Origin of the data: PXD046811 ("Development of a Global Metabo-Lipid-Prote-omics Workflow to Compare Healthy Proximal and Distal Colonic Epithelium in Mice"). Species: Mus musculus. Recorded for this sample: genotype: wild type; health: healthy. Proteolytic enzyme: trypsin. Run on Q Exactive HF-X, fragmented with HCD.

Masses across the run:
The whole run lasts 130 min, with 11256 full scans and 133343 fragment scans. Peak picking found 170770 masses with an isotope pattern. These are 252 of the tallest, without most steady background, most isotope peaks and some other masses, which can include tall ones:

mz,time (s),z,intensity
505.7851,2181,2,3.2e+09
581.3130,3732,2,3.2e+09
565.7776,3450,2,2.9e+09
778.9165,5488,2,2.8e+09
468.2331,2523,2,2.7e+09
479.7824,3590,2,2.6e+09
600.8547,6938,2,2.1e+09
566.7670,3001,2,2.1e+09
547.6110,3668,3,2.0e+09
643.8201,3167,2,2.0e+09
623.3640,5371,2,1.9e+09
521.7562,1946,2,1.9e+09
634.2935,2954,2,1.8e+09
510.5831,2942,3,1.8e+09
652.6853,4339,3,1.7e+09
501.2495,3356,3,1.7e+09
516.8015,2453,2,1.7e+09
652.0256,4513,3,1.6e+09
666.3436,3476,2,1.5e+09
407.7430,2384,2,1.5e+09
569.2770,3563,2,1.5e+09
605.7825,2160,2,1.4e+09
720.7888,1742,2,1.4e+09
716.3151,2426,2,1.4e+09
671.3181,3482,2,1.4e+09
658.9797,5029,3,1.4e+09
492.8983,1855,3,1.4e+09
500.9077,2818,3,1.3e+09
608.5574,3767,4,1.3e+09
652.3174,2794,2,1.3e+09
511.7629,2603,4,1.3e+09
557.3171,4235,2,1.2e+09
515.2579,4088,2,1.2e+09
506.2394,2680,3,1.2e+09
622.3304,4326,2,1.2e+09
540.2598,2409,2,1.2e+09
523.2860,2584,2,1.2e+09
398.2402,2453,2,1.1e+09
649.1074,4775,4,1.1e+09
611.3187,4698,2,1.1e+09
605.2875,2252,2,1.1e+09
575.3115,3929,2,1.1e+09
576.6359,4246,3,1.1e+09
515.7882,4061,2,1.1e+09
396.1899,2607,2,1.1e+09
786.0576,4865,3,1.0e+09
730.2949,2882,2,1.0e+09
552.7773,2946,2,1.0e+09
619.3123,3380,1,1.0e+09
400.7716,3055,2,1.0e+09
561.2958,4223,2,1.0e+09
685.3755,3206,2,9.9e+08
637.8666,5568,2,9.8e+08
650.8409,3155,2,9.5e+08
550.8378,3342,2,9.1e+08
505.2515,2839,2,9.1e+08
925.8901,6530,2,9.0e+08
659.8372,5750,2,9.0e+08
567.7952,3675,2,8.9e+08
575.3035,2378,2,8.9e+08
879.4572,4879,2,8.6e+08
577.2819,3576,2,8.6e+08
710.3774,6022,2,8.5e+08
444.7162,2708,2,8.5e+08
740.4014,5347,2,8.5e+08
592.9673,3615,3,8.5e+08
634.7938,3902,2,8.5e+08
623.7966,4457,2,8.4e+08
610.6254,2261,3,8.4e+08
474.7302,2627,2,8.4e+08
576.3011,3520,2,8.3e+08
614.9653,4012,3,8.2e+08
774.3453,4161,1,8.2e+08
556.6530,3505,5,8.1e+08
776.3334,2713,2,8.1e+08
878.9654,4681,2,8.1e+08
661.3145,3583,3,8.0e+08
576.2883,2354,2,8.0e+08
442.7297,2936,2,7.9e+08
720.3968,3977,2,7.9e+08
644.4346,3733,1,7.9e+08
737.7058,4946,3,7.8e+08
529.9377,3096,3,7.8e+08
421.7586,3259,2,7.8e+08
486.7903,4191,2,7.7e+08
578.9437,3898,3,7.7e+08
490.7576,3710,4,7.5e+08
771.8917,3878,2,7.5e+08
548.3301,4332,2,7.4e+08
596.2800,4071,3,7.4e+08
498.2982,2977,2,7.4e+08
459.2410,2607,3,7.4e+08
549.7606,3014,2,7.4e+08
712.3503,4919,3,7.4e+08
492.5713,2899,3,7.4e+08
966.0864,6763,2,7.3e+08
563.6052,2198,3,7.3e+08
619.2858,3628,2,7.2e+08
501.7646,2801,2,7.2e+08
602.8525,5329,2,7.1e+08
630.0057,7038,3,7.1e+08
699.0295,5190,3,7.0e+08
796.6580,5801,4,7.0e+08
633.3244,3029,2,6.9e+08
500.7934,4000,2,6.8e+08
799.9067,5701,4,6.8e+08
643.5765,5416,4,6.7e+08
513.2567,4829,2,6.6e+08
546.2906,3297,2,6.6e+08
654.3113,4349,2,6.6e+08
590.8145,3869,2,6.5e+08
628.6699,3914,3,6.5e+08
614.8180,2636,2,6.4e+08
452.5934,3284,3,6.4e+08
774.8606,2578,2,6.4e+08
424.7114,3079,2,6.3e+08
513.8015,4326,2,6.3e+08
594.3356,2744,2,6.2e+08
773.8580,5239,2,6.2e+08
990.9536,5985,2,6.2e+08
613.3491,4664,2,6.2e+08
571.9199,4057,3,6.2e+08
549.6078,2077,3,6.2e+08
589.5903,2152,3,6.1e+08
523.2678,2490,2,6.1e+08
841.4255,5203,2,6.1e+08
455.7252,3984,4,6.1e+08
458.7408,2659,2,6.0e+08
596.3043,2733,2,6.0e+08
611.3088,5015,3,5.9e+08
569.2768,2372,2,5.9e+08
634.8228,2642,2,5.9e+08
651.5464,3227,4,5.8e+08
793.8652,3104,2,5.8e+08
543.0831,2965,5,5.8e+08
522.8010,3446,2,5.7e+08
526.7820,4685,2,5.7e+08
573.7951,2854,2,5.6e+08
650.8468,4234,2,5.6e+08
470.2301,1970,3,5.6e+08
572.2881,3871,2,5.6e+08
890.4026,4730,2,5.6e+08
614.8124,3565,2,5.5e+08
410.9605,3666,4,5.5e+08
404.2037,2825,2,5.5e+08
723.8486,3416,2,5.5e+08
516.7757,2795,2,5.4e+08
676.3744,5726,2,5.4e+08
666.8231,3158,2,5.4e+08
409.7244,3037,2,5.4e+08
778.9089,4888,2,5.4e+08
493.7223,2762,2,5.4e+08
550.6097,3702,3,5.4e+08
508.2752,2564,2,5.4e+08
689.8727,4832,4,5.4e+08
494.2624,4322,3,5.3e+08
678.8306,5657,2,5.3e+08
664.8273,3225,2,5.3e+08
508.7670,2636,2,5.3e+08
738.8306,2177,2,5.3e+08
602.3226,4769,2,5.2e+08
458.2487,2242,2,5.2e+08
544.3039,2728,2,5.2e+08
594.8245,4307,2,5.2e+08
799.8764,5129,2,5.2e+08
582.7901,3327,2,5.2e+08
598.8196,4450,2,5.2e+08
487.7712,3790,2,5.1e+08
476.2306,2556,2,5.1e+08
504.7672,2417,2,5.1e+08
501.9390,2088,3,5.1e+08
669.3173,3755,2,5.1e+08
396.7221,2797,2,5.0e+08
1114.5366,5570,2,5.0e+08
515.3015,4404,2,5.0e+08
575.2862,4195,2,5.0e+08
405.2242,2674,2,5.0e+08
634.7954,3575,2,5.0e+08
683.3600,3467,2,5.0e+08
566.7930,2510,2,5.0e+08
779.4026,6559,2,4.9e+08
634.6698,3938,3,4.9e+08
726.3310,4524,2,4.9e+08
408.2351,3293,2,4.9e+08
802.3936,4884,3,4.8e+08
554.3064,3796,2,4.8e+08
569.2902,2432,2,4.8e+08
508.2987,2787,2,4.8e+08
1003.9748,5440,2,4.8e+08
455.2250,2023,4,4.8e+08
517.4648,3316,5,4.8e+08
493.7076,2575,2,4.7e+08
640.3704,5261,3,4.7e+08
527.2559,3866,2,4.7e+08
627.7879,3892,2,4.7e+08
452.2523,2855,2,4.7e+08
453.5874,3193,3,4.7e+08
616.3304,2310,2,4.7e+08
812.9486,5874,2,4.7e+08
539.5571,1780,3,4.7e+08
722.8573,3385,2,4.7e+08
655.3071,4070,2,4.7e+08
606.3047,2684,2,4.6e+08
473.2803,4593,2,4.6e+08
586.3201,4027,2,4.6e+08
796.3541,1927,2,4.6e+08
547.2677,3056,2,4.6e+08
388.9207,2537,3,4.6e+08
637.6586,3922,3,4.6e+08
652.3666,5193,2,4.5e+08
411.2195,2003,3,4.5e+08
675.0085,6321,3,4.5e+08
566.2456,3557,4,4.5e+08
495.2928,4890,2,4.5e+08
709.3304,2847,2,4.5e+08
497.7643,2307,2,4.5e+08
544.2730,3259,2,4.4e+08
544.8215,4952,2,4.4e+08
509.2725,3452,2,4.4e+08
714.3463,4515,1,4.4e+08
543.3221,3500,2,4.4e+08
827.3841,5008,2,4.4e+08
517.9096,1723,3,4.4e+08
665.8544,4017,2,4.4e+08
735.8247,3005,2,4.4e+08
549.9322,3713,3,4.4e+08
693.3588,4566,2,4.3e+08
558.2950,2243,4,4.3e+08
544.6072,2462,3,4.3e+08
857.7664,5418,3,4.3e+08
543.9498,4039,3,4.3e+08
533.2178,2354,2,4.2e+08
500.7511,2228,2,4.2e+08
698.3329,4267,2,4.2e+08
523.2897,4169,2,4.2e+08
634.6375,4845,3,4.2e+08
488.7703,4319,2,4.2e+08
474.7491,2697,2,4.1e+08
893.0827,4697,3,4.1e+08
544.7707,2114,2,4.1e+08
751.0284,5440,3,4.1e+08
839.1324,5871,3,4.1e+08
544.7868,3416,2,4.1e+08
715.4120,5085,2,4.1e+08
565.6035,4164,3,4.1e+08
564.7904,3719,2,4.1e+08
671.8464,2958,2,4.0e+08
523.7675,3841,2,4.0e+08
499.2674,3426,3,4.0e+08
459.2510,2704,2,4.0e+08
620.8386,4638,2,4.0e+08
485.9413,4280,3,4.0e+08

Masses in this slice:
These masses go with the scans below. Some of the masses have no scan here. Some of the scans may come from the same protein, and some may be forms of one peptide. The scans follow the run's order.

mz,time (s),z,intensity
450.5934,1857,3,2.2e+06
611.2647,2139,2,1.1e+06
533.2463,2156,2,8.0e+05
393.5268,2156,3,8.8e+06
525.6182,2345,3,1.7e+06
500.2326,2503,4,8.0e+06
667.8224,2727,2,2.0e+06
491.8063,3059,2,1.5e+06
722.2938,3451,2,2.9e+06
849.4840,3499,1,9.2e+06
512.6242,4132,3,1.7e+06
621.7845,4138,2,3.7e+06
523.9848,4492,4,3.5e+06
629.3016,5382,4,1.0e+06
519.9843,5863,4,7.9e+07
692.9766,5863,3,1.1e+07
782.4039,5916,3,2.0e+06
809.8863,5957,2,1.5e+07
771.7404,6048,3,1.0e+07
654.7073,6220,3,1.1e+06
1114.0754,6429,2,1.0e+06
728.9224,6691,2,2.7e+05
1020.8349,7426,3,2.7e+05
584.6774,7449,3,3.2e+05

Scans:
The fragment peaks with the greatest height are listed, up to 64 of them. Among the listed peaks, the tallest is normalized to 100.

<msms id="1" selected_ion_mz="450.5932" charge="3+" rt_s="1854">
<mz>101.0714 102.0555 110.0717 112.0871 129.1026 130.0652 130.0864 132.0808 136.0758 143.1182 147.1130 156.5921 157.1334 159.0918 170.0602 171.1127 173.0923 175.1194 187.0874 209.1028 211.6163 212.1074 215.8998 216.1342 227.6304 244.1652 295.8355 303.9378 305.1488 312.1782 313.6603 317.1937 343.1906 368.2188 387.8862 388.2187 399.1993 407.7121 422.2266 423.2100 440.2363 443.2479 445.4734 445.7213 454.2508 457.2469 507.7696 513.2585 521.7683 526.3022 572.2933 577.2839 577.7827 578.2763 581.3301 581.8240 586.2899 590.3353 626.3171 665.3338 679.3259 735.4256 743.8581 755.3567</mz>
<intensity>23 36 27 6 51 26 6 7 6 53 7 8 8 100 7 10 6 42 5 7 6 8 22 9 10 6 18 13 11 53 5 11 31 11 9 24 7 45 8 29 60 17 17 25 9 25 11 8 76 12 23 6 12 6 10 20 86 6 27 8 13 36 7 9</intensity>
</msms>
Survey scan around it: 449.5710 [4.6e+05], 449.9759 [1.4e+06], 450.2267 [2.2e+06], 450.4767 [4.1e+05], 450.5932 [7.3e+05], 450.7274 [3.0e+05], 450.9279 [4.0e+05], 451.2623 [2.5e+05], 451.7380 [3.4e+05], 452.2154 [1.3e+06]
Identified fragments:
101.0714 imm Q
110.0717 imm H
112.0871 imm R-NH3
143.1182 a(2)
171.1127 b(2)
175.1194 y(1)
227.6304 y(4)²⁺
317.1937 y(3)
368.2188 y(7)²⁺
454.2508 y(4)
526.3022 y(10)²⁺
581.3301 y(11)-H2O²⁺
581.8240 y(11)-NH3²⁺
590.3353 y(11)²⁺
735.4256 y(7)
ID: GIQTSKPALHAAR
Confidence in the match: 99%

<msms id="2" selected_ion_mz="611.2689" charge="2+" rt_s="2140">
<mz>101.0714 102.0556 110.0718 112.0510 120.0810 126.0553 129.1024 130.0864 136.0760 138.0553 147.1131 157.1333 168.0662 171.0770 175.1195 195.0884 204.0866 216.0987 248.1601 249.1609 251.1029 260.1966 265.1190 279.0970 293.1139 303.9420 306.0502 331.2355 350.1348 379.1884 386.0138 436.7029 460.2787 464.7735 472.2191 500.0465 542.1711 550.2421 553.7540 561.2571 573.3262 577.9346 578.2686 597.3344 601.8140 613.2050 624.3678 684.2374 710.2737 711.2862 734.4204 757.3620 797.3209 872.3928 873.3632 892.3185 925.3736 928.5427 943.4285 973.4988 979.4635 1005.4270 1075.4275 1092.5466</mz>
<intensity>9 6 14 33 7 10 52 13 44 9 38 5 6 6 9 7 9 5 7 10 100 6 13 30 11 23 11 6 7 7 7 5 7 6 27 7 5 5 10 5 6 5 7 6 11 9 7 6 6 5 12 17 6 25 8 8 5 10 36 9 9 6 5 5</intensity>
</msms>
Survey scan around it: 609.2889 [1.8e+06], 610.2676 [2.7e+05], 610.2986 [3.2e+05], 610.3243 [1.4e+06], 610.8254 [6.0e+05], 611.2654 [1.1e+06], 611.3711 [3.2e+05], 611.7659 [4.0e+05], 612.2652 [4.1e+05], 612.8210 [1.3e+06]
Identified fragments:
102.0556 imm E
110.0718 imm H
129.1024 y(1)-H2O
130.0864 y(1)-NH3
136.0760 imm Y
147.1131 y(1)
251.1029 a(2)
260.1966 y(2)
279.0970 b(2)
331.2355 y(3)
350.1348 b(3)
379.1884 y(6)²⁺
436.7029 y(7)²⁺
460.2787 y(4)
472.2191 y(8)²⁺
553.7540 y(9)²⁺
597.3344 y(5)
757.3620 y(6)
872.3928 y(7)
943.4285 y(8)
1075.4275 b(9)
ID: DYADC(cam)HEALK
Confidence in the match: 90%

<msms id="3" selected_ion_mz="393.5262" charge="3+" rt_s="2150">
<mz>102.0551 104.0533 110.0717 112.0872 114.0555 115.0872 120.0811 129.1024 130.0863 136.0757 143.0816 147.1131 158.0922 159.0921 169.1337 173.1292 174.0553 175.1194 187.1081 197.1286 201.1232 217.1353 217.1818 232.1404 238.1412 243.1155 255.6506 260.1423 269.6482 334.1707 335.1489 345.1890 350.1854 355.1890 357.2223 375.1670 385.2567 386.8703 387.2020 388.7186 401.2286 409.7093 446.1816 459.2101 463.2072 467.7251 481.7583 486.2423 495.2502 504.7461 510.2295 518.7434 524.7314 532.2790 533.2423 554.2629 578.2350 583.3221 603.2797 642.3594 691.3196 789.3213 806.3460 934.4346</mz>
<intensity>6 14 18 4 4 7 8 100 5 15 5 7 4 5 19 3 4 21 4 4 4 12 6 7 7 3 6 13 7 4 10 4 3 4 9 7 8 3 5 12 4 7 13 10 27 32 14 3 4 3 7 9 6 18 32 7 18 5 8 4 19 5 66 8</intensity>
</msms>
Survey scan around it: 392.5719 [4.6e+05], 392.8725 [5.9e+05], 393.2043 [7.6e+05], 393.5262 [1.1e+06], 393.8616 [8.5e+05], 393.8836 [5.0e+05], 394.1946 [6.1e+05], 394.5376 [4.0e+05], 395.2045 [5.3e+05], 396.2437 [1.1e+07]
Identified fragments:
104.0533 imm M
112.0872 imm R-NH3
158.0922 y(1)-NH3
175.1194 y(1)
217.1353 a(2)
260.1423 internal MK
335.1489 y(2)
375.1670 internal MKD
446.1816 y(3)-NH3
459.2101 y(7)-NH3²⁺
463.2072 y(3)
467.7251 y(7)²⁺
524.7314 y(8)-NH3²⁺
533.2423 y(8)²⁺
578.2350 y(4)
583.3221 b(5)-H2O
691.3196 y(5)
789.3213 y(6)-NH3
806.3460 y(6)
934.4346 y(7)
ID: IMKDLDQC(cam)R
Confidence in the match: 99%

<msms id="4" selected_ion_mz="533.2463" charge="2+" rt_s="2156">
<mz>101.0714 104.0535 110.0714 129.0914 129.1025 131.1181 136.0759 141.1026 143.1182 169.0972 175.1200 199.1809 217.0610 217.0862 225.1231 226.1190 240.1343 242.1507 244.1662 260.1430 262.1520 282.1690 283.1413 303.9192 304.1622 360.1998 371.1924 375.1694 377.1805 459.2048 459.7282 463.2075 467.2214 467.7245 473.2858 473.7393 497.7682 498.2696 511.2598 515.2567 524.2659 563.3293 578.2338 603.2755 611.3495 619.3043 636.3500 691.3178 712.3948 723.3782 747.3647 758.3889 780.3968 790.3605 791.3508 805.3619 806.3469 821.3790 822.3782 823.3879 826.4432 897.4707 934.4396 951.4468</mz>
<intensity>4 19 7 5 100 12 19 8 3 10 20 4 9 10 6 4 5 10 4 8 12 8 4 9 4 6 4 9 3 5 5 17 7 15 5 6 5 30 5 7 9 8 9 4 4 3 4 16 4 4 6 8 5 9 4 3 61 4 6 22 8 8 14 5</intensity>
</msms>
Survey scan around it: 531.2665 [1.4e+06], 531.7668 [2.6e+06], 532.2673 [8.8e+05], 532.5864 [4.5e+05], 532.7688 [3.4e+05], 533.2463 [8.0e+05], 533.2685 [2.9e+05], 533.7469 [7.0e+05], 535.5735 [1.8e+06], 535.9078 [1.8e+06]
Compared with scan 3, the neutral mass is about 113.08 Da lighter. Shared peaks include scan 3's y(1), y(3), y(4), y(5), y(6), y(7) and y(7)²⁺.
Identified fragments:
101.0714 imm Q
104.0535 imm M
175.1200 y(1)
260.1430 b(2)
375.1694 b(3)
463.2075 y(3)
467.7245 y(7)²⁺
578.2338 y(4)
603.2755 b(5)
691.3178 y(5)
806.3469 y(6)
934.4396 y(7)
ID: MKDLDQC(cam)R
Confidence in the match: 99%

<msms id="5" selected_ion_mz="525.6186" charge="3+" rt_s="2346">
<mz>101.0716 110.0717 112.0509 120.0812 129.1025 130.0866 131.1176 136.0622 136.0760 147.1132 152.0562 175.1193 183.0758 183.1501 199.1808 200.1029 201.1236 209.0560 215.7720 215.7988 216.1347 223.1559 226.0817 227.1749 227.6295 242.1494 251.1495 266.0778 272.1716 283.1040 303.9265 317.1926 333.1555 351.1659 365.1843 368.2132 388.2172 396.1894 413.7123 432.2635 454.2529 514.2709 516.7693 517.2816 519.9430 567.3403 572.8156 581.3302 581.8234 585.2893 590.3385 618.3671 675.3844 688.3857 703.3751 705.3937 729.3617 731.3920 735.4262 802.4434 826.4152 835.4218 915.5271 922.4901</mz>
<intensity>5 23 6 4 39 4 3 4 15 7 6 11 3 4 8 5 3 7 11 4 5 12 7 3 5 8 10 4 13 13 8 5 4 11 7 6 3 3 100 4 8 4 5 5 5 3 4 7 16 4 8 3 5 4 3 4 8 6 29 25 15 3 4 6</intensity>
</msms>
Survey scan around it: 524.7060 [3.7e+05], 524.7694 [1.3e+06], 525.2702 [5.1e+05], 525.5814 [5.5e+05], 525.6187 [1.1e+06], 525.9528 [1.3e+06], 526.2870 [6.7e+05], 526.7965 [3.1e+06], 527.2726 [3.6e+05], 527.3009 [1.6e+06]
Relative to scan 1, the neutral mass is about 225.08 Da heavier. The peaks in common include scan 1's y(1), y(3), y(4), y(4)²⁺, y(7), y(7)²⁺ and y(11)²⁺. Shifted by that mass: that scan's b(2) to 396.1894 (b(4) here).
Identified fragments:
101.0716 imm Q
110.0717 imm H
175.1193 y(1)
209.0560 b(2)-NH3
226.0817 b(2)
227.6295 y(4)²⁺
266.0778 b(3)-NH3
283.1040 b(3)
317.1926 y(3)
368.2132 y(7)²⁺
396.1894 b(4)
432.2635 y(8)²⁺
454.2529 y(4)
519.9430 prec-NH3³⁺
567.3403 y(5)
581.3302 y(11)-H2O²⁺
581.8234 y(11)-NH3²⁺
590.3385 y(11)²⁺
675.3844 y(13)²⁺
735.4262 y(7)
ID: (pyro)-QNGIQTSKPALHAAR
Confidence in the match: 99%

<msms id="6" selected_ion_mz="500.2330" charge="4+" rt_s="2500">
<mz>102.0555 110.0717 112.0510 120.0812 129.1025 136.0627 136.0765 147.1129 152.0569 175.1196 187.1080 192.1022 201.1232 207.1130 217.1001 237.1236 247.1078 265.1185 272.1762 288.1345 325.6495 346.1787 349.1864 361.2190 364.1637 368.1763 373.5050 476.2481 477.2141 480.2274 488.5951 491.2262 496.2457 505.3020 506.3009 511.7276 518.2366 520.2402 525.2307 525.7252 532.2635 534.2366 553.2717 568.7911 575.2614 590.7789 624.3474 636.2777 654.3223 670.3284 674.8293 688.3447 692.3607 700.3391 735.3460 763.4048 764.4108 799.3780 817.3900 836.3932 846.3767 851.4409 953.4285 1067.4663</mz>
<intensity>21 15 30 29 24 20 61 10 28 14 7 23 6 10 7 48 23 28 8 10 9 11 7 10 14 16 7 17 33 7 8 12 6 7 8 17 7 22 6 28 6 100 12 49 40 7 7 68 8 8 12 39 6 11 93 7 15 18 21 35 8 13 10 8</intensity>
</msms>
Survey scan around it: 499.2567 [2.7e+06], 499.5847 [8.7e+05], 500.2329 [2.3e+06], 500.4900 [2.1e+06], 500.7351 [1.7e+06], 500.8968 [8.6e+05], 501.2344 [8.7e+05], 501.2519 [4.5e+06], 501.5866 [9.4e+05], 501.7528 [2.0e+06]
Identified fragments: nothing assigned
ID: no reliable match

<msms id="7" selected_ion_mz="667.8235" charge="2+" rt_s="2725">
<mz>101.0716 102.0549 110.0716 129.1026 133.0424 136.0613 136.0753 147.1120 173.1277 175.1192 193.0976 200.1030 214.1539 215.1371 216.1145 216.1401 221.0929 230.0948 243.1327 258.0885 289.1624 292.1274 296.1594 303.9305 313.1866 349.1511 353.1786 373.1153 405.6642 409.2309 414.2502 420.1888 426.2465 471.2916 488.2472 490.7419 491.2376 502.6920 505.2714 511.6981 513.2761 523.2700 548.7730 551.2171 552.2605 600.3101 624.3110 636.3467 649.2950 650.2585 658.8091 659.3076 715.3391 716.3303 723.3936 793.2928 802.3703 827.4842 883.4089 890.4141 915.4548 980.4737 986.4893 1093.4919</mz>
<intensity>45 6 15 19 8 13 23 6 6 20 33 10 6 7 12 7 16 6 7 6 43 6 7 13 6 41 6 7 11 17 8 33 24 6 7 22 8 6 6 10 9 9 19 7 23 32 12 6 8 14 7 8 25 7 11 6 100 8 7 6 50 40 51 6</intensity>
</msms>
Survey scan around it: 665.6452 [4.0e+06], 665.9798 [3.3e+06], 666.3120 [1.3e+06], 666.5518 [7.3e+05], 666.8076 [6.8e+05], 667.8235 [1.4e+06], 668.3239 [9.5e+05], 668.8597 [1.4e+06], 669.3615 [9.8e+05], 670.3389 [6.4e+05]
Identified fragments:
101.0716 imm Q
136.0753 imm Y
175.1192 y(1)
193.0976 a(2)
200.1030 internal QA
221.0929 b(2)
292.1274 internal YQ
313.1866 internal QAL
349.1511 b(3)
420.1888 b(4)
426.2465 y(4)
513.2761 y(5)
548.7730 y(11)-H2O²⁺
600.3101 y(6)
659.3076 prec-NH3²⁺
715.3391 y(7)
802.3703 y(8)
915.4548 y(9)
986.4893 y(10)
ID: GYQALSDSSPGPR
Confidence in the match: 99%

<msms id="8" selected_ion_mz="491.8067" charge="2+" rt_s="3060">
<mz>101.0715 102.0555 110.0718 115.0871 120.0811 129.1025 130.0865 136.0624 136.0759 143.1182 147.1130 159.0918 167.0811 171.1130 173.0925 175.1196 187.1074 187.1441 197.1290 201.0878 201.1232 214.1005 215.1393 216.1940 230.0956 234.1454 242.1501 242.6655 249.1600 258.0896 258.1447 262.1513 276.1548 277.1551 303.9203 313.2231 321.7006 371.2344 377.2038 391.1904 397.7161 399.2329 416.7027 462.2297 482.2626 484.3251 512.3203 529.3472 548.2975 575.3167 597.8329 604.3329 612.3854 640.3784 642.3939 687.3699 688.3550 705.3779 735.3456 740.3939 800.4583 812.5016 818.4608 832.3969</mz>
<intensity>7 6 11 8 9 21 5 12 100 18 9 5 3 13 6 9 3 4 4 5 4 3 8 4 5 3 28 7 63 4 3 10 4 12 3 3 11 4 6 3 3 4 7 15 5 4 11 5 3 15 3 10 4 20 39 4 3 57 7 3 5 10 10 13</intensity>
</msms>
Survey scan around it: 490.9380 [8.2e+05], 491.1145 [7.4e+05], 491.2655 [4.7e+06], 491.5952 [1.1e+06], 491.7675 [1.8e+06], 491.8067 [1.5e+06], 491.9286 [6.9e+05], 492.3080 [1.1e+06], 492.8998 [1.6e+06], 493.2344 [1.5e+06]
Identified fragments:
102.0555 imm E
143.1182 a(2)
171.1130 b(2)
175.1196 y(1)
242.1501 b(3)
321.7006 y(5)²⁺
371.2344 y(6)²⁺
642.3939 y(5)
812.5016 y(7)
ID: GIAVPEKLR
Confidence in the match: 95%

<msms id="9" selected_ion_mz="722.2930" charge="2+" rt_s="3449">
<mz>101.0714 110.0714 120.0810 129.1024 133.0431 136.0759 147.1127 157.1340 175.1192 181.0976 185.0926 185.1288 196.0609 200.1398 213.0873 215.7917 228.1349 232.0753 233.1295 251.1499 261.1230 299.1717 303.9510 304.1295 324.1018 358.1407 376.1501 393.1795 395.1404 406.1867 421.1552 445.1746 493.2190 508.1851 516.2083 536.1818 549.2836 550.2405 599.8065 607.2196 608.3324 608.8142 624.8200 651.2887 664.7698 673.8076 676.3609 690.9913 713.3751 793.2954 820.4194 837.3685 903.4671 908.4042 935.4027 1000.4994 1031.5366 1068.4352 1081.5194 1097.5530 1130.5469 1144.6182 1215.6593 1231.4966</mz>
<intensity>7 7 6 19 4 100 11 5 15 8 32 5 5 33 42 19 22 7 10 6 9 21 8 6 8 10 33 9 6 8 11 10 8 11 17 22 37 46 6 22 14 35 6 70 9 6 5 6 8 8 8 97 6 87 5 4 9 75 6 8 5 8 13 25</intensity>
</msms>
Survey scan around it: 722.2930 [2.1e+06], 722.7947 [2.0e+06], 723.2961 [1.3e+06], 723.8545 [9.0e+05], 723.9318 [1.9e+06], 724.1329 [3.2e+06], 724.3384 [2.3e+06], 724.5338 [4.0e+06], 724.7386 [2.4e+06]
Identified fragments:
133.0431 imm C(cam)
136.0759 imm Y
175.1192 y(1)
185.0926 a(2)
213.0873 b(2)
232.0753 internal C(cam)A
233.1295 internal PY-CO
261.1230 internal PY
324.1018 internal YC(cam)
358.1407 b(3)-H2O
376.1501 b(3)
395.1404 internal YC(cam)A
406.1867 y(3)
421.1552 internal PYC(cam)
493.2190 y(4)
508.1851 a(4)
536.1818 b(4)
550.2405 y(5)
607.2196 b(5)
651.2887 y(6)
793.2954 b(6)
837.3685 y(7)
908.4042 y(8)
1068.4352 y(9)
1231.4966 y(10)
ID: DPYC(cam)AWTGSAC(cam)R
Confidence in the match: 99%

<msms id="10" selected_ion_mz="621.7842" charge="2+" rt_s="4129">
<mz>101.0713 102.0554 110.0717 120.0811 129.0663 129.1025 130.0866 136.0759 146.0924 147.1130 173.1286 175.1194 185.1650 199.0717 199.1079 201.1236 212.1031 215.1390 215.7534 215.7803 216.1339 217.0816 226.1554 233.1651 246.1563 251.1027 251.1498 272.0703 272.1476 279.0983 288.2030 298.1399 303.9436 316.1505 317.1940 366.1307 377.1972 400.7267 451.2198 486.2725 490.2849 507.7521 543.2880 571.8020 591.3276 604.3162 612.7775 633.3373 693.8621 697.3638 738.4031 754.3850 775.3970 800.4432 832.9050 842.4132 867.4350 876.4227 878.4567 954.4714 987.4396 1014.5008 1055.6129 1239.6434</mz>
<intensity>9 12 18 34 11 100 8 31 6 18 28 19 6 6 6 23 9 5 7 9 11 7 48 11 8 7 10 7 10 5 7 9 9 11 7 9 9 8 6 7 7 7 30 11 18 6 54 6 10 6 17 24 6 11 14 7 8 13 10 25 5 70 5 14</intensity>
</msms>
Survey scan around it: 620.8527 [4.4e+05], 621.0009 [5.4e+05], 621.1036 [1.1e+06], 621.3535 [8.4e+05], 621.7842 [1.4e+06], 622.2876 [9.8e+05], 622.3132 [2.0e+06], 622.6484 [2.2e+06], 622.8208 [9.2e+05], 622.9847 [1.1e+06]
Identified fragments:
101.0713 a(1)
102.0554 imm E
120.0811 imm F
175.1194 y(1)
246.1563 y(2)
272.0703 b(2)-NH3
377.1972 y(3)
490.2849 y(4)
591.3276 y(5)
612.7775 prec-H2O²⁺
738.4031 y(6)
867.4350 y(7)
954.4714 y(8)
ID: QC(cam)SEFTLMAR
Confidence in the match: 99%
Probably co-isolated: LSDYFPKPYPNPEAAR, 3+, precursor 622.31. Ions: b(2) 201.1236, b(3) 316.1505, y(3) 317.1940, y(5) 543.2880, y(7) 754.3850, y(9) 1014.5008, y(11) 1239.6434

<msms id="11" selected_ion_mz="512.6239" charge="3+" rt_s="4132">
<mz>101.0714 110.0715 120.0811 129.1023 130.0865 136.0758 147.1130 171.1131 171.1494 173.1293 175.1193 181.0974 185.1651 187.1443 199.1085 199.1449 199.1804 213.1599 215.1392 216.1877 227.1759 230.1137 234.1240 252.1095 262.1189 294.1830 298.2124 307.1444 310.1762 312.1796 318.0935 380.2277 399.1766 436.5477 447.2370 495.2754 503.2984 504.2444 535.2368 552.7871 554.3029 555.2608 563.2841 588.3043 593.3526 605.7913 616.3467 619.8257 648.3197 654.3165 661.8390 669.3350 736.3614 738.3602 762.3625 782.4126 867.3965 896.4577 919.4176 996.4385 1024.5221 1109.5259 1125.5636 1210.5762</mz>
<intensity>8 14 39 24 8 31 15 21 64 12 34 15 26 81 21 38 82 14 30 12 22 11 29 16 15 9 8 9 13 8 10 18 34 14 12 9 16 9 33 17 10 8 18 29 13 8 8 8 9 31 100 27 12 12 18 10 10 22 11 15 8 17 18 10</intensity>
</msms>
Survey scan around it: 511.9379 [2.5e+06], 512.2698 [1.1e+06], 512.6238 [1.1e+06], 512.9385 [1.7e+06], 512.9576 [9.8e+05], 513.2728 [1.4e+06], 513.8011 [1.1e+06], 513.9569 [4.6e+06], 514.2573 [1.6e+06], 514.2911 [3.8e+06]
Identified fragments:
101.0714 imm Q
110.0715 imm H
171.1494 a(2)
175.1193 y(1)
199.1449 b(2)
298.2124 b(3)
312.1796 y(2)
504.2444 y(8)-NH3²⁺
554.3029 y(4)
563.2841 y(9)²⁺
619.8257 y(10)²⁺
669.3350 y(5)
782.4126 y(6)
896.4577 y(7)
1024.5221 y(8)
1125.5636 y(9)
ID: VVVITQNIDELHR
Confidence in the match: 99%
Probably co-isolated: IIPTLEEYQHYK, 3+, precursor 511.94. Ions: y(1) 147.1130, b(2) 227.1759, y(2) 310.1762, y(3) 447.2370, y(5) 738.3602, y(6) 867.3965, y(7) 996.4385, y(8) 1109.5259, y(9) 1210.5762

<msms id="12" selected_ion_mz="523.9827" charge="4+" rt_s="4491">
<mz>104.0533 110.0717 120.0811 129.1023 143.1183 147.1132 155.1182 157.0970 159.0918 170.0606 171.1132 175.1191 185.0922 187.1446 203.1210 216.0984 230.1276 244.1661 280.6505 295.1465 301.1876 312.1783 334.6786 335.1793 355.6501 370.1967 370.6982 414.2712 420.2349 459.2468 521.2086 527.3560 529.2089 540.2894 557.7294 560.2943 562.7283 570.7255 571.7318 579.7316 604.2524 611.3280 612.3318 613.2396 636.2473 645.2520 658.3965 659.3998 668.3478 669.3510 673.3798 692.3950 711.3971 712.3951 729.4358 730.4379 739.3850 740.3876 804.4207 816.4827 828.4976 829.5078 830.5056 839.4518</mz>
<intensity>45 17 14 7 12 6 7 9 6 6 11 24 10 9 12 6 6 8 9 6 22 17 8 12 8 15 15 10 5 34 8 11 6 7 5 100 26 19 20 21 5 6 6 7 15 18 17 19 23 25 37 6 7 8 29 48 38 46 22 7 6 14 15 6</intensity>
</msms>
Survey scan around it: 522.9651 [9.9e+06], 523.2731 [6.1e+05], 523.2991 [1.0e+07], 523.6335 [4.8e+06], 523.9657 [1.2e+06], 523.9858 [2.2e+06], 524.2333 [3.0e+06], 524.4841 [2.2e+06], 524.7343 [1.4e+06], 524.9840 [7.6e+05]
Identified fragments:
104.0533 imm M
110.0717 imm H
120.0811 imm F
157.0970 a(2)
175.1191 y(1)
185.0922 b(2)
216.0984 internal SQ
230.1276 y(3)²⁺
280.6505 y(4)²⁺
312.1783 y(2)
355.6501 b(6)²⁺
459.2468 y(3)
529.2089 b(9)²⁺
560.2943 y(4)
570.7255 b(10)-H2O²⁺
579.7316 b(10)²⁺
636.2473 b(11)-H2O²⁺
645.2520 b(11)²⁺
673.3798 y(5)
804.4207 y(6)
ID: PSQMEHAM(ox)ETMMLTFHR
Confidence in the match: 55%
Alternatives: PSQMEHAMETM(ox)MLTFHR (prob. 35%); PSQM(ox)EHAMETMMLTFHR (prob. 5%)
The peaks do not settle the modification site.

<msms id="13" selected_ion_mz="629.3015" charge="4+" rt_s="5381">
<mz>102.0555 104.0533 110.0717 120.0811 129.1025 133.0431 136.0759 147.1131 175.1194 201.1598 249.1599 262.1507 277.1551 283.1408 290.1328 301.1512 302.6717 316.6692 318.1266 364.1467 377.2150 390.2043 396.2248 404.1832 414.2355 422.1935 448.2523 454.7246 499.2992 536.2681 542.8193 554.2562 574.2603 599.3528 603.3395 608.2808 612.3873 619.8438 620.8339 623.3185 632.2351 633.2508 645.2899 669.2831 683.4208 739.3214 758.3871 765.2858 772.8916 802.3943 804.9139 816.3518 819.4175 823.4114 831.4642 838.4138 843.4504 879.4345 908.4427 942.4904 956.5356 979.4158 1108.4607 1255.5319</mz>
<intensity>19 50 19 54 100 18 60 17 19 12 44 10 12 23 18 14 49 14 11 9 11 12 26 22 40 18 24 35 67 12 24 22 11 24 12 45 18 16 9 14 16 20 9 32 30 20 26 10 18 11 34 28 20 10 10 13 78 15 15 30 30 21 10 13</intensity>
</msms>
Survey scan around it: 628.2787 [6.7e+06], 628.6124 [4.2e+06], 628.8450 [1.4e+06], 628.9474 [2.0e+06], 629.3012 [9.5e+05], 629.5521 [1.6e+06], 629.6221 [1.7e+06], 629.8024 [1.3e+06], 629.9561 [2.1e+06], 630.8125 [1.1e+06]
Identified fragments:
102.0555 imm E
104.0533 imm M
110.0717 imm H
120.0811 imm F
133.0431 imm C(cam)
175.1194 y(1)
377.2150 y(3)
448.2523 y(4)
608.2808 y(5)
739.3214 y(6)
802.3943 b(13)²⁺
879.4345 b(15)-H2O²⁺
ID: KMMDKVEFVHMLNATMC(cam)ATTR
Confidence in the match: 90%
Probably co-isolated: HFHPLFEYFDYESR, 3+, precursor 629.62. Ions: y(2) 262.1507, b(3) 422.1935, y(4) 554.2562, y(5) 669.2831, y(6) 816.3518, b(7) 908.4427, y(7) 979.4158, y(8) 1108.4607, y(9) 1255.5319

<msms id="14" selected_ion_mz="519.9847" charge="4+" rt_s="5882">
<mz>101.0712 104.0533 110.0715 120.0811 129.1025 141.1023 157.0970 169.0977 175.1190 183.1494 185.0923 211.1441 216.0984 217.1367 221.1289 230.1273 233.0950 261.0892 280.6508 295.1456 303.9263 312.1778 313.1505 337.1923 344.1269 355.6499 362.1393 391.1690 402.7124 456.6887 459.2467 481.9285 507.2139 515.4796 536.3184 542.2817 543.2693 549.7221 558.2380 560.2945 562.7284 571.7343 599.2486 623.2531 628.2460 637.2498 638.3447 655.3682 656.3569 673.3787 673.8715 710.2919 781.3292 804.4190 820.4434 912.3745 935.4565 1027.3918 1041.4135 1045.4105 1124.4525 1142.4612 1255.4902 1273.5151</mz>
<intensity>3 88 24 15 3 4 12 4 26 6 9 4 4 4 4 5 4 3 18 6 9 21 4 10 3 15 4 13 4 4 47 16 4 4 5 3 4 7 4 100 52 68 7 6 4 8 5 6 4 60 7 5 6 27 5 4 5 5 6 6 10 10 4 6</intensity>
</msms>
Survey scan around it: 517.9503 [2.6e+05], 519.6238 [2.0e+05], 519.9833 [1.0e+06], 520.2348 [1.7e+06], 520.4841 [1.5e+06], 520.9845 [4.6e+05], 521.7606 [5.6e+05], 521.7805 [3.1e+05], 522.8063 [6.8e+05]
Identified fragments:
101.0712 imm Q
104.0533 imm M
110.0715 imm H
120.0811 imm F
157.0970 a(2)
175.1190 y(1)
185.0923 b(2)
216.0984 internal SQ
230.1273 y(3)²⁺
233.0950 internal TM
261.0892 internal ME
280.6508 y(4)²⁺
312.1778 y(2)
313.1505 b(3)
337.1923 y(5)²⁺
344.1269 internal MET-H2O
355.6499 b(6)²⁺
362.1393 internal MET
391.1690 b(7)²⁺
402.7124 y(6)²⁺
456.6887 b(8)²⁺
459.2467 y(3)
515.4796 prec-H2O⁴⁺
542.2817 y(4)-H2O
543.2693 y(4)-NH3
560.2945 y(4)
562.7284 b(10)-H2O²⁺
571.7343 b(10)²⁺
628.2460 b(11)-H2O²⁺
637.2498 b(11)²⁺
655.3682 y(5)-H2O
656.3569 y(5)-NH3
673.3787 y(5)
710.2919 b(6)
781.3292 b(7)
804.4190 y(6)
912.3745 b(8)
935.4565 y(7)
1041.4135 b(9)
1124.4525 b(10)-H2O
1142.4612 b(10)
1255.4902 b(11)-H2O
ID: PSQMEHAMETMMLTFHR
Confidence in the match: 99%

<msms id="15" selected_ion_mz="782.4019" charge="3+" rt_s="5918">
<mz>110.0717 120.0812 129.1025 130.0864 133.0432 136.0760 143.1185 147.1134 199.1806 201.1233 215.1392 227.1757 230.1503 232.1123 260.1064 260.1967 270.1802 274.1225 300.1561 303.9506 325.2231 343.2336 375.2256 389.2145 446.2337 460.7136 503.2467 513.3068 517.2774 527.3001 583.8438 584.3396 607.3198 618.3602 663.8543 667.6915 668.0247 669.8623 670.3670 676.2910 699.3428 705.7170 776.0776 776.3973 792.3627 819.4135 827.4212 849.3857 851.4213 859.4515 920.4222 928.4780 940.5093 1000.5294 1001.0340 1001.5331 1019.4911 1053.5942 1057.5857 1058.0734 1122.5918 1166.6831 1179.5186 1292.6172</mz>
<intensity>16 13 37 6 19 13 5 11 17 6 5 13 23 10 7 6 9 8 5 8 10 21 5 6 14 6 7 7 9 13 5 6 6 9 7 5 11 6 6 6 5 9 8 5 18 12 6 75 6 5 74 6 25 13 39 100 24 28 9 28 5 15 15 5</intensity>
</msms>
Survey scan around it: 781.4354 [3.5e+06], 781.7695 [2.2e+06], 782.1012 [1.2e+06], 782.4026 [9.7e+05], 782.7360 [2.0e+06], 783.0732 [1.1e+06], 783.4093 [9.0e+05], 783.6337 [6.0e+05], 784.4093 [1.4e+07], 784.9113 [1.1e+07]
Identified fragments:
129.1025 y(1)-H2O
130.0864 y(1)-NH3
133.0432 imm C(cam)
147.1134 y(1)
199.1806 a(2)
201.1233 y(2)-NH3
227.1757 b(2)
232.1123 internal C(cam)V-CO
260.1064 internal C(cam)V
274.1225 internal LC(cam)
300.1561 internal DAI
389.2145 y(4)
446.2337 y(5)
460.7136 y(10)²⁺
517.2774 y(6)
527.3001 b(10)²⁺
583.8438 b(11)²⁺
663.8543 b(12)²⁺
776.3973 prec-H2O³⁺
792.3627 y(8)
849.3857 y(9)
920.4222 y(10)
940.5093 b(9)
1019.4911 y(11)
1053.5942 b(10)
1166.6831 b(11)
1179.5186 y(12)
1292.6172 y(13)
ID: LLGDQKVDAILC(cam)VAGGW(diox)AGGNAK
Confidence in the match: 85%
Alternatives: something else (prob. 15%)

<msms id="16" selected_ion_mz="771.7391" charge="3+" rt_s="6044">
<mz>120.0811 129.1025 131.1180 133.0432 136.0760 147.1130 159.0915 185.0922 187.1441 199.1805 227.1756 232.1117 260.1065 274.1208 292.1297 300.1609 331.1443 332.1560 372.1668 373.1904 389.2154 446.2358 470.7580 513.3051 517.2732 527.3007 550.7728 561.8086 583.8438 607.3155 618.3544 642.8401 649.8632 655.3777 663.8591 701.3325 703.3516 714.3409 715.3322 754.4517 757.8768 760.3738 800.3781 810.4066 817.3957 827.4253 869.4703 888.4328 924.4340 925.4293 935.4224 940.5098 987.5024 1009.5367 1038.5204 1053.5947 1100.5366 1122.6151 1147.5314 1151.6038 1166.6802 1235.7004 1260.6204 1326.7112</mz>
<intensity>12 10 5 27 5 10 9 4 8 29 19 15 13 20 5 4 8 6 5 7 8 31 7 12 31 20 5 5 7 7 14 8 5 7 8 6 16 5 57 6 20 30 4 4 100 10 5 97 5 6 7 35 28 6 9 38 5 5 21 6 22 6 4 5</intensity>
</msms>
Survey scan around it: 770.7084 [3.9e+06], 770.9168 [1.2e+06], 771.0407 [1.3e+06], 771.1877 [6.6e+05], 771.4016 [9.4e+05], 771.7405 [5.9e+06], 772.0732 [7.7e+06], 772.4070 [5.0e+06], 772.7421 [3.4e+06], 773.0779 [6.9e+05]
Relative to scan 15, the neutral mass is about 31.99 Da lighter. Shared peaks include that scan's b(10)²⁺, b(11), b(11)²⁺, b(12)²⁺, y(1), y(4), y(5) and y(6). Moved by the same mass: that scan's y(8) to 760.3738, y(9) to 817.3957, y(10) to 888.4328, y(11) to 987.5024, y(12) to 1147.5314.
Identified fragments:
129.1025 y(1)-H2O
133.0432 imm C(cam)
147.1130 y(1)
159.0915 imm W
199.1805 a(2)
227.1756 b(2)
232.1117 internal C(cam)V-CO
260.1065 internal C(cam)V
274.1208 internal LC(cam)
331.1443 internal C(cam)VA
372.1668 internal AGGW
373.1904 internal LC(cam)V
389.2154 y(4)
446.2358 y(5)
470.7580 b(9)²⁺
517.2732 y(6)
527.3007 b(10)²⁺
583.8438 b(11)²⁺
655.3777 b(6)
663.8591 b(12)²⁺
703.3516 y(7)
754.4517 b(7)
760.3738 y(8)
817.3957 y(9)
869.4703 b(8)
888.4328 y(10)
940.5098 b(9)
987.5024 y(11)
1053.5947 b(10)
1147.5314 y(12)
1166.6802 b(11)
1260.6204 y(13)
1326.7112 b(12)
ID: LLGDQKVDAILC(cam)VAGGWAGGNAK
Confidence in the match: 99%

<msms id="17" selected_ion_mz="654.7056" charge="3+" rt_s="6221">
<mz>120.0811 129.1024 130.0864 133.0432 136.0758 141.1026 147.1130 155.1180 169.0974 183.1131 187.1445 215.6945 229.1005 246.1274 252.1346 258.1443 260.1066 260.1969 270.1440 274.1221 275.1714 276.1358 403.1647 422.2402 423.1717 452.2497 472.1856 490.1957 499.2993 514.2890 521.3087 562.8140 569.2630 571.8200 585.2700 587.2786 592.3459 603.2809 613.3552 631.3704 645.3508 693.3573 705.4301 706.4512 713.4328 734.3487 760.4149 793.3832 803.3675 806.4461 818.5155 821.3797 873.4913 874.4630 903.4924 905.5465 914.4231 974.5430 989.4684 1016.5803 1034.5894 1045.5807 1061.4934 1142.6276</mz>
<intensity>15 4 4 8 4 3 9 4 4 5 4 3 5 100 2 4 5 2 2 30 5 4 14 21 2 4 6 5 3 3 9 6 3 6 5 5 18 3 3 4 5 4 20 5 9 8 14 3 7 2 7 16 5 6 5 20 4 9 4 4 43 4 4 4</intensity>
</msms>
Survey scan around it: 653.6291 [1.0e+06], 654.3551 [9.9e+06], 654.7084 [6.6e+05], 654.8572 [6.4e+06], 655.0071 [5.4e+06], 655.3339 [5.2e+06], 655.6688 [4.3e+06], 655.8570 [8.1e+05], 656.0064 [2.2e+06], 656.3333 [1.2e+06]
Identified fragments:
120.0811 imm F
133.0432 imm C(cam)
136.0758 imm Y
260.1066 b(2)
423.1717 b(3)
499.2993 y(4)
713.4328 y(12)²⁺
ID: VC(cam)YLPLNTFLLKPVQR via the M+1 peak
Confidence in the match: 25%
Alternatives: something else (prob. 75%)

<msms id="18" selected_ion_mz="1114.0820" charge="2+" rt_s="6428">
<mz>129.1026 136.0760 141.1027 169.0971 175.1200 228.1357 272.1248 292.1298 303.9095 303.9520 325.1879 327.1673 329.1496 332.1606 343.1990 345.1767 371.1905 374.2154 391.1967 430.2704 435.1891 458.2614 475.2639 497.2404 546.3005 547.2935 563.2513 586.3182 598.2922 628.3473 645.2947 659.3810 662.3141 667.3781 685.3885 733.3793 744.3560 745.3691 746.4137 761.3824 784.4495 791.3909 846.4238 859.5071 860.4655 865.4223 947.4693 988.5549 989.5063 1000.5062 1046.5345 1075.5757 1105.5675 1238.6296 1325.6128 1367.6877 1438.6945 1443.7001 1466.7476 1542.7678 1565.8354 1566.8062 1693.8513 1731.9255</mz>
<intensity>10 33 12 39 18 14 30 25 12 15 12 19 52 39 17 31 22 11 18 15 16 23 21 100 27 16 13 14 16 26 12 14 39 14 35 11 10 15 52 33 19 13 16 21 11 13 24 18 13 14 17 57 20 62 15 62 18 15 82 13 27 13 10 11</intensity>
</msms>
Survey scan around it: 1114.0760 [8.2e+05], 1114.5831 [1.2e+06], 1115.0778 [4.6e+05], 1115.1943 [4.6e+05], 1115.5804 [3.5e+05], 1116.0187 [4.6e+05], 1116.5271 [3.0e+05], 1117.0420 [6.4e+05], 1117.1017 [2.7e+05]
Identified fragments:
136.0760 imm Y
327.1673 b(4)-H2O
329.1496 y(2)
332.1606 internal PAY
345.1767 b(4)
458.2614 b(5)
497.2404 y(4)
586.3182 b(6)
598.2922 y(5)
667.3781 b(7)-H2O
685.3885 b(7)
784.4495 b(8)
1105.5675 prec-NH3²⁺
1443.7001 y(13)
1542.7678 y(14)
ID: SGSLIQVVTTDGKTELTPAYF
Confidence in the match: 90%

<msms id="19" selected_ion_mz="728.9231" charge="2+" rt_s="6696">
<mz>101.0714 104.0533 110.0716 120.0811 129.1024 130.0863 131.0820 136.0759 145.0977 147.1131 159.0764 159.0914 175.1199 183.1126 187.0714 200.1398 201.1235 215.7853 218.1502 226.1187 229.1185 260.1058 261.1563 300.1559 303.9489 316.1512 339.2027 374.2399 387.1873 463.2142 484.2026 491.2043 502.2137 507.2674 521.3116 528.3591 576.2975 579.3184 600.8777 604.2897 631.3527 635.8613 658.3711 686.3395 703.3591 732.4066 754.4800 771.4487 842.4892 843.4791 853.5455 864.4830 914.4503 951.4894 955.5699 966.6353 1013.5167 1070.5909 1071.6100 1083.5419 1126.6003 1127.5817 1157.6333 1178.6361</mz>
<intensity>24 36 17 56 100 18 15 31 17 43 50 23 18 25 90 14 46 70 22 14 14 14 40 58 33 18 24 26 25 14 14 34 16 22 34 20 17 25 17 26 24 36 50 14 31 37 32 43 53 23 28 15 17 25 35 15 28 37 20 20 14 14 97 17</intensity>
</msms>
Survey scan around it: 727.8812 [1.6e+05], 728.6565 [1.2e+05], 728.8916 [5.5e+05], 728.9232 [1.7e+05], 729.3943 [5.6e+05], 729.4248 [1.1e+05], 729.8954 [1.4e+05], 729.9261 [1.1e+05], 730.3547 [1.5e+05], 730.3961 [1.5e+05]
Identified fragments:
110.0716 imm H
129.1024 y(1)-H2O
130.0863 y(1)-NH3
147.1131 y(1)
200.1398 y(2)-H2O
201.1235 y(2)-NH3
218.1502 y(2)
463.2142 a(4)
491.2043 b(4)
507.2674 b(9)²⁺
576.2975 a(5)
600.8777 y(11)²⁺
604.2897 b(5)
703.3591 b(6)
754.4800 y(7)
853.5455 y(8)
914.4503 b(8)
966.6353 y(9)
1013.5167 b(9)
1126.6003 b(10)
ID: C(pyrocam)LPHIVPNVLLAK
Confidence in the match: 75%
Alternatives: something else (prob. 25%)

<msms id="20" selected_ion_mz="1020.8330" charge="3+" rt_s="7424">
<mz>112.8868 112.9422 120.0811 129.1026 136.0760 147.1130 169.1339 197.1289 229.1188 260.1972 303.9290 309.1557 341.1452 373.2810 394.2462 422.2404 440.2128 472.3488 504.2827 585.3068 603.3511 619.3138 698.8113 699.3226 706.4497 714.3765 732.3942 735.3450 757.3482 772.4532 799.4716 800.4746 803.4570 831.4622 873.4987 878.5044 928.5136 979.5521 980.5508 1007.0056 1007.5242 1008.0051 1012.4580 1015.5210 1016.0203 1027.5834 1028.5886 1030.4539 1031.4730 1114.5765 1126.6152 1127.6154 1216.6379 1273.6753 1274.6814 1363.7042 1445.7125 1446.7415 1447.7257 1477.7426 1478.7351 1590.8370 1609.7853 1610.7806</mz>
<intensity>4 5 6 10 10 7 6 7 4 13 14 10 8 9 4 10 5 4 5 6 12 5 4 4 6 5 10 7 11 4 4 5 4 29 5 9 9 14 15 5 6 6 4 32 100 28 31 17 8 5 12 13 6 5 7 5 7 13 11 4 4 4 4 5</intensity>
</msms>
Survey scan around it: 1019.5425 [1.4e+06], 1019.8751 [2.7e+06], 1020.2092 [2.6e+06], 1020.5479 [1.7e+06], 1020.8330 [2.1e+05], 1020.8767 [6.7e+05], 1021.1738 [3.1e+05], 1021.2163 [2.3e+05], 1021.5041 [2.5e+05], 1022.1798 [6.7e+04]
Identified fragments:
120.0811 imm F
129.1026 y(1)-H2O
147.1130 y(1)
260.1972 y(2)
341.1452 internal PEN
440.2128 internal VPEN
735.3450 b(14)²⁺
772.4532 y(8)
873.4987 y(9)
1007.0056 y(19)-H2O²⁺
1007.5242 y(19)-NH3²⁺
1012.4580 b(10)-H2O
1016.0203 y(19)²⁺
1030.4539 b(10)
1216.6379 y(12)
1363.7042 y(13)
1478.7351 y(14)
ID: KEAVGDDESVPENVLN(deam)FDDLTADALAALK
Confidence in the match: 55%
Alternatives: KEAVGDDESVPEN(deam)VLNFDDLTADALAALK (prob. 20%); KEAVGDDESVPENVLNFDDLTADALAALK via the M+1 peak (prob. 10%)

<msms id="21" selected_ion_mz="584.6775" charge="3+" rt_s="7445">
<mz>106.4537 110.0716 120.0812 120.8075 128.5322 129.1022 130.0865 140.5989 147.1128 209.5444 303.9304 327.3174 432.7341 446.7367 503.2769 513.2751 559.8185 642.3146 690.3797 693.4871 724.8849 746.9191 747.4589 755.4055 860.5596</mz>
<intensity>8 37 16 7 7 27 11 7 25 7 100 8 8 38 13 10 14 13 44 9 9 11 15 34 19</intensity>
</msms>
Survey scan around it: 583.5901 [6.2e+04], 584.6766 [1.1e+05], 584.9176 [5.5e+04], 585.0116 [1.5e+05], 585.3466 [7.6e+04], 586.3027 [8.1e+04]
Identified fragments:
110.0716 imm H
120.0812 imm F
129.1022 y(1)-H2O
130.0865 y(1)-NH3
147.1128 y(1)
446.7367 b(7)²⁺
503.2769 b(8)²⁺
513.2751 internal RDQL
559.8185 b(9)²⁺
642.3146 b(5)
690.3797 b(11)²⁺
746.9191 b(12)²⁺
755.4055 b(6)
860.5596 y(7)
ID: ERDQLLHILFNLIK
Confidence in the match: 99%

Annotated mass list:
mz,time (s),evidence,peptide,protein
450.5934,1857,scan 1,GIQTSKPALHAAR,Stx5
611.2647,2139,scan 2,DYADC(cam)HEALK,Farp2
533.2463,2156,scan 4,MKDLDQC(cam)R,S100a10
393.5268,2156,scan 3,IMKDLDQC(cam)R,S100a10
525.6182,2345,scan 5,(pyro)-QNGIQTSKPALHAAR,Stx5
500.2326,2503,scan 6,unlabelled,-
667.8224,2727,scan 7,GYQALSDSSPGPR,Sema4b
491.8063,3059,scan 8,GIAVPEKLR,Sars1
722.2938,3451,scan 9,DPYC(cam)AWTGSAC(cam)R,Sema4b
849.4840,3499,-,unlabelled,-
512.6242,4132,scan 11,VVVITQNIDELHR,Sirt5
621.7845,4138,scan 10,QC(cam)SEFTLMAR,Stx5
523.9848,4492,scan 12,PSQMEHAM(ox)ETMMLTFHR (site uncertain),S100a10
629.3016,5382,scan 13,KMMDKVEFVHMLNATMC(cam)ATTR,Sars1
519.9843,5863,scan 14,PSQMEHAMETMMLTFHR,S100a10
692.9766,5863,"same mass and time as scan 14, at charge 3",PSQMEHAMETMMLTFHR,S100a10
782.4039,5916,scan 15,LLGDQKVDAILC(cam)VAGGW(diox)AGGNAK,Qdpr
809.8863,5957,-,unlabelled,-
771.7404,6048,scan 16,LLGDQKVDAILC(cam)VAGGWAGGNAK,Qdpr
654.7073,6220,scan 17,VC(cam)YLPLNTFLLKPVQR via the M+1 peak (only a guess),"Farp2, if the peptide is right"
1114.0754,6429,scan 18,SGSLIQVVTTDGKTELTPAYF,Qdpr
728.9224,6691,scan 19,C(pyrocam)LPHIVPNVLLAK (uncertain),"Relch, if the peptide is right"
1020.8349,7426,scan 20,KEAVGDDESVPENVLN(deam)FDDLTADALAALK (modification uncertain),Sars1
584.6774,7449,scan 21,ERDQLLHILFNLIK,Relch

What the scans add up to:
- Scans 1, 5 and 10: 3 peptides of Syntaxin-5 (Stx5, Q8K1E0). These scans cover residues 75-99 of its 355 residues.
- Scans 3, 4, 12 and 14: 3 peptides of Protein S100-A10 (S100a10, P08207). These scans cover residues 2-18 and 55-63 of its 97 residues.
- Scans 7 and 9: 2 peptides of Semaphorin-4B (Sema4b, Q62179). These scans cover residues 527-538 and 772-784 of its 823 residues.
- Scans 8, 13 and 20: 3 peptides of Serine--tRNA ligase, cytoplasmic (Sars1, P26638). These scans cover residues 71-99, 415-435 and 449-457 of its 512 residues.
- Scans 15, 16 and 18: 2 peptides of Dihydropteridine reductase (Qdpr, Q8BVI4). These scans cover residues 71-93 and 221-241 of its 241 residues.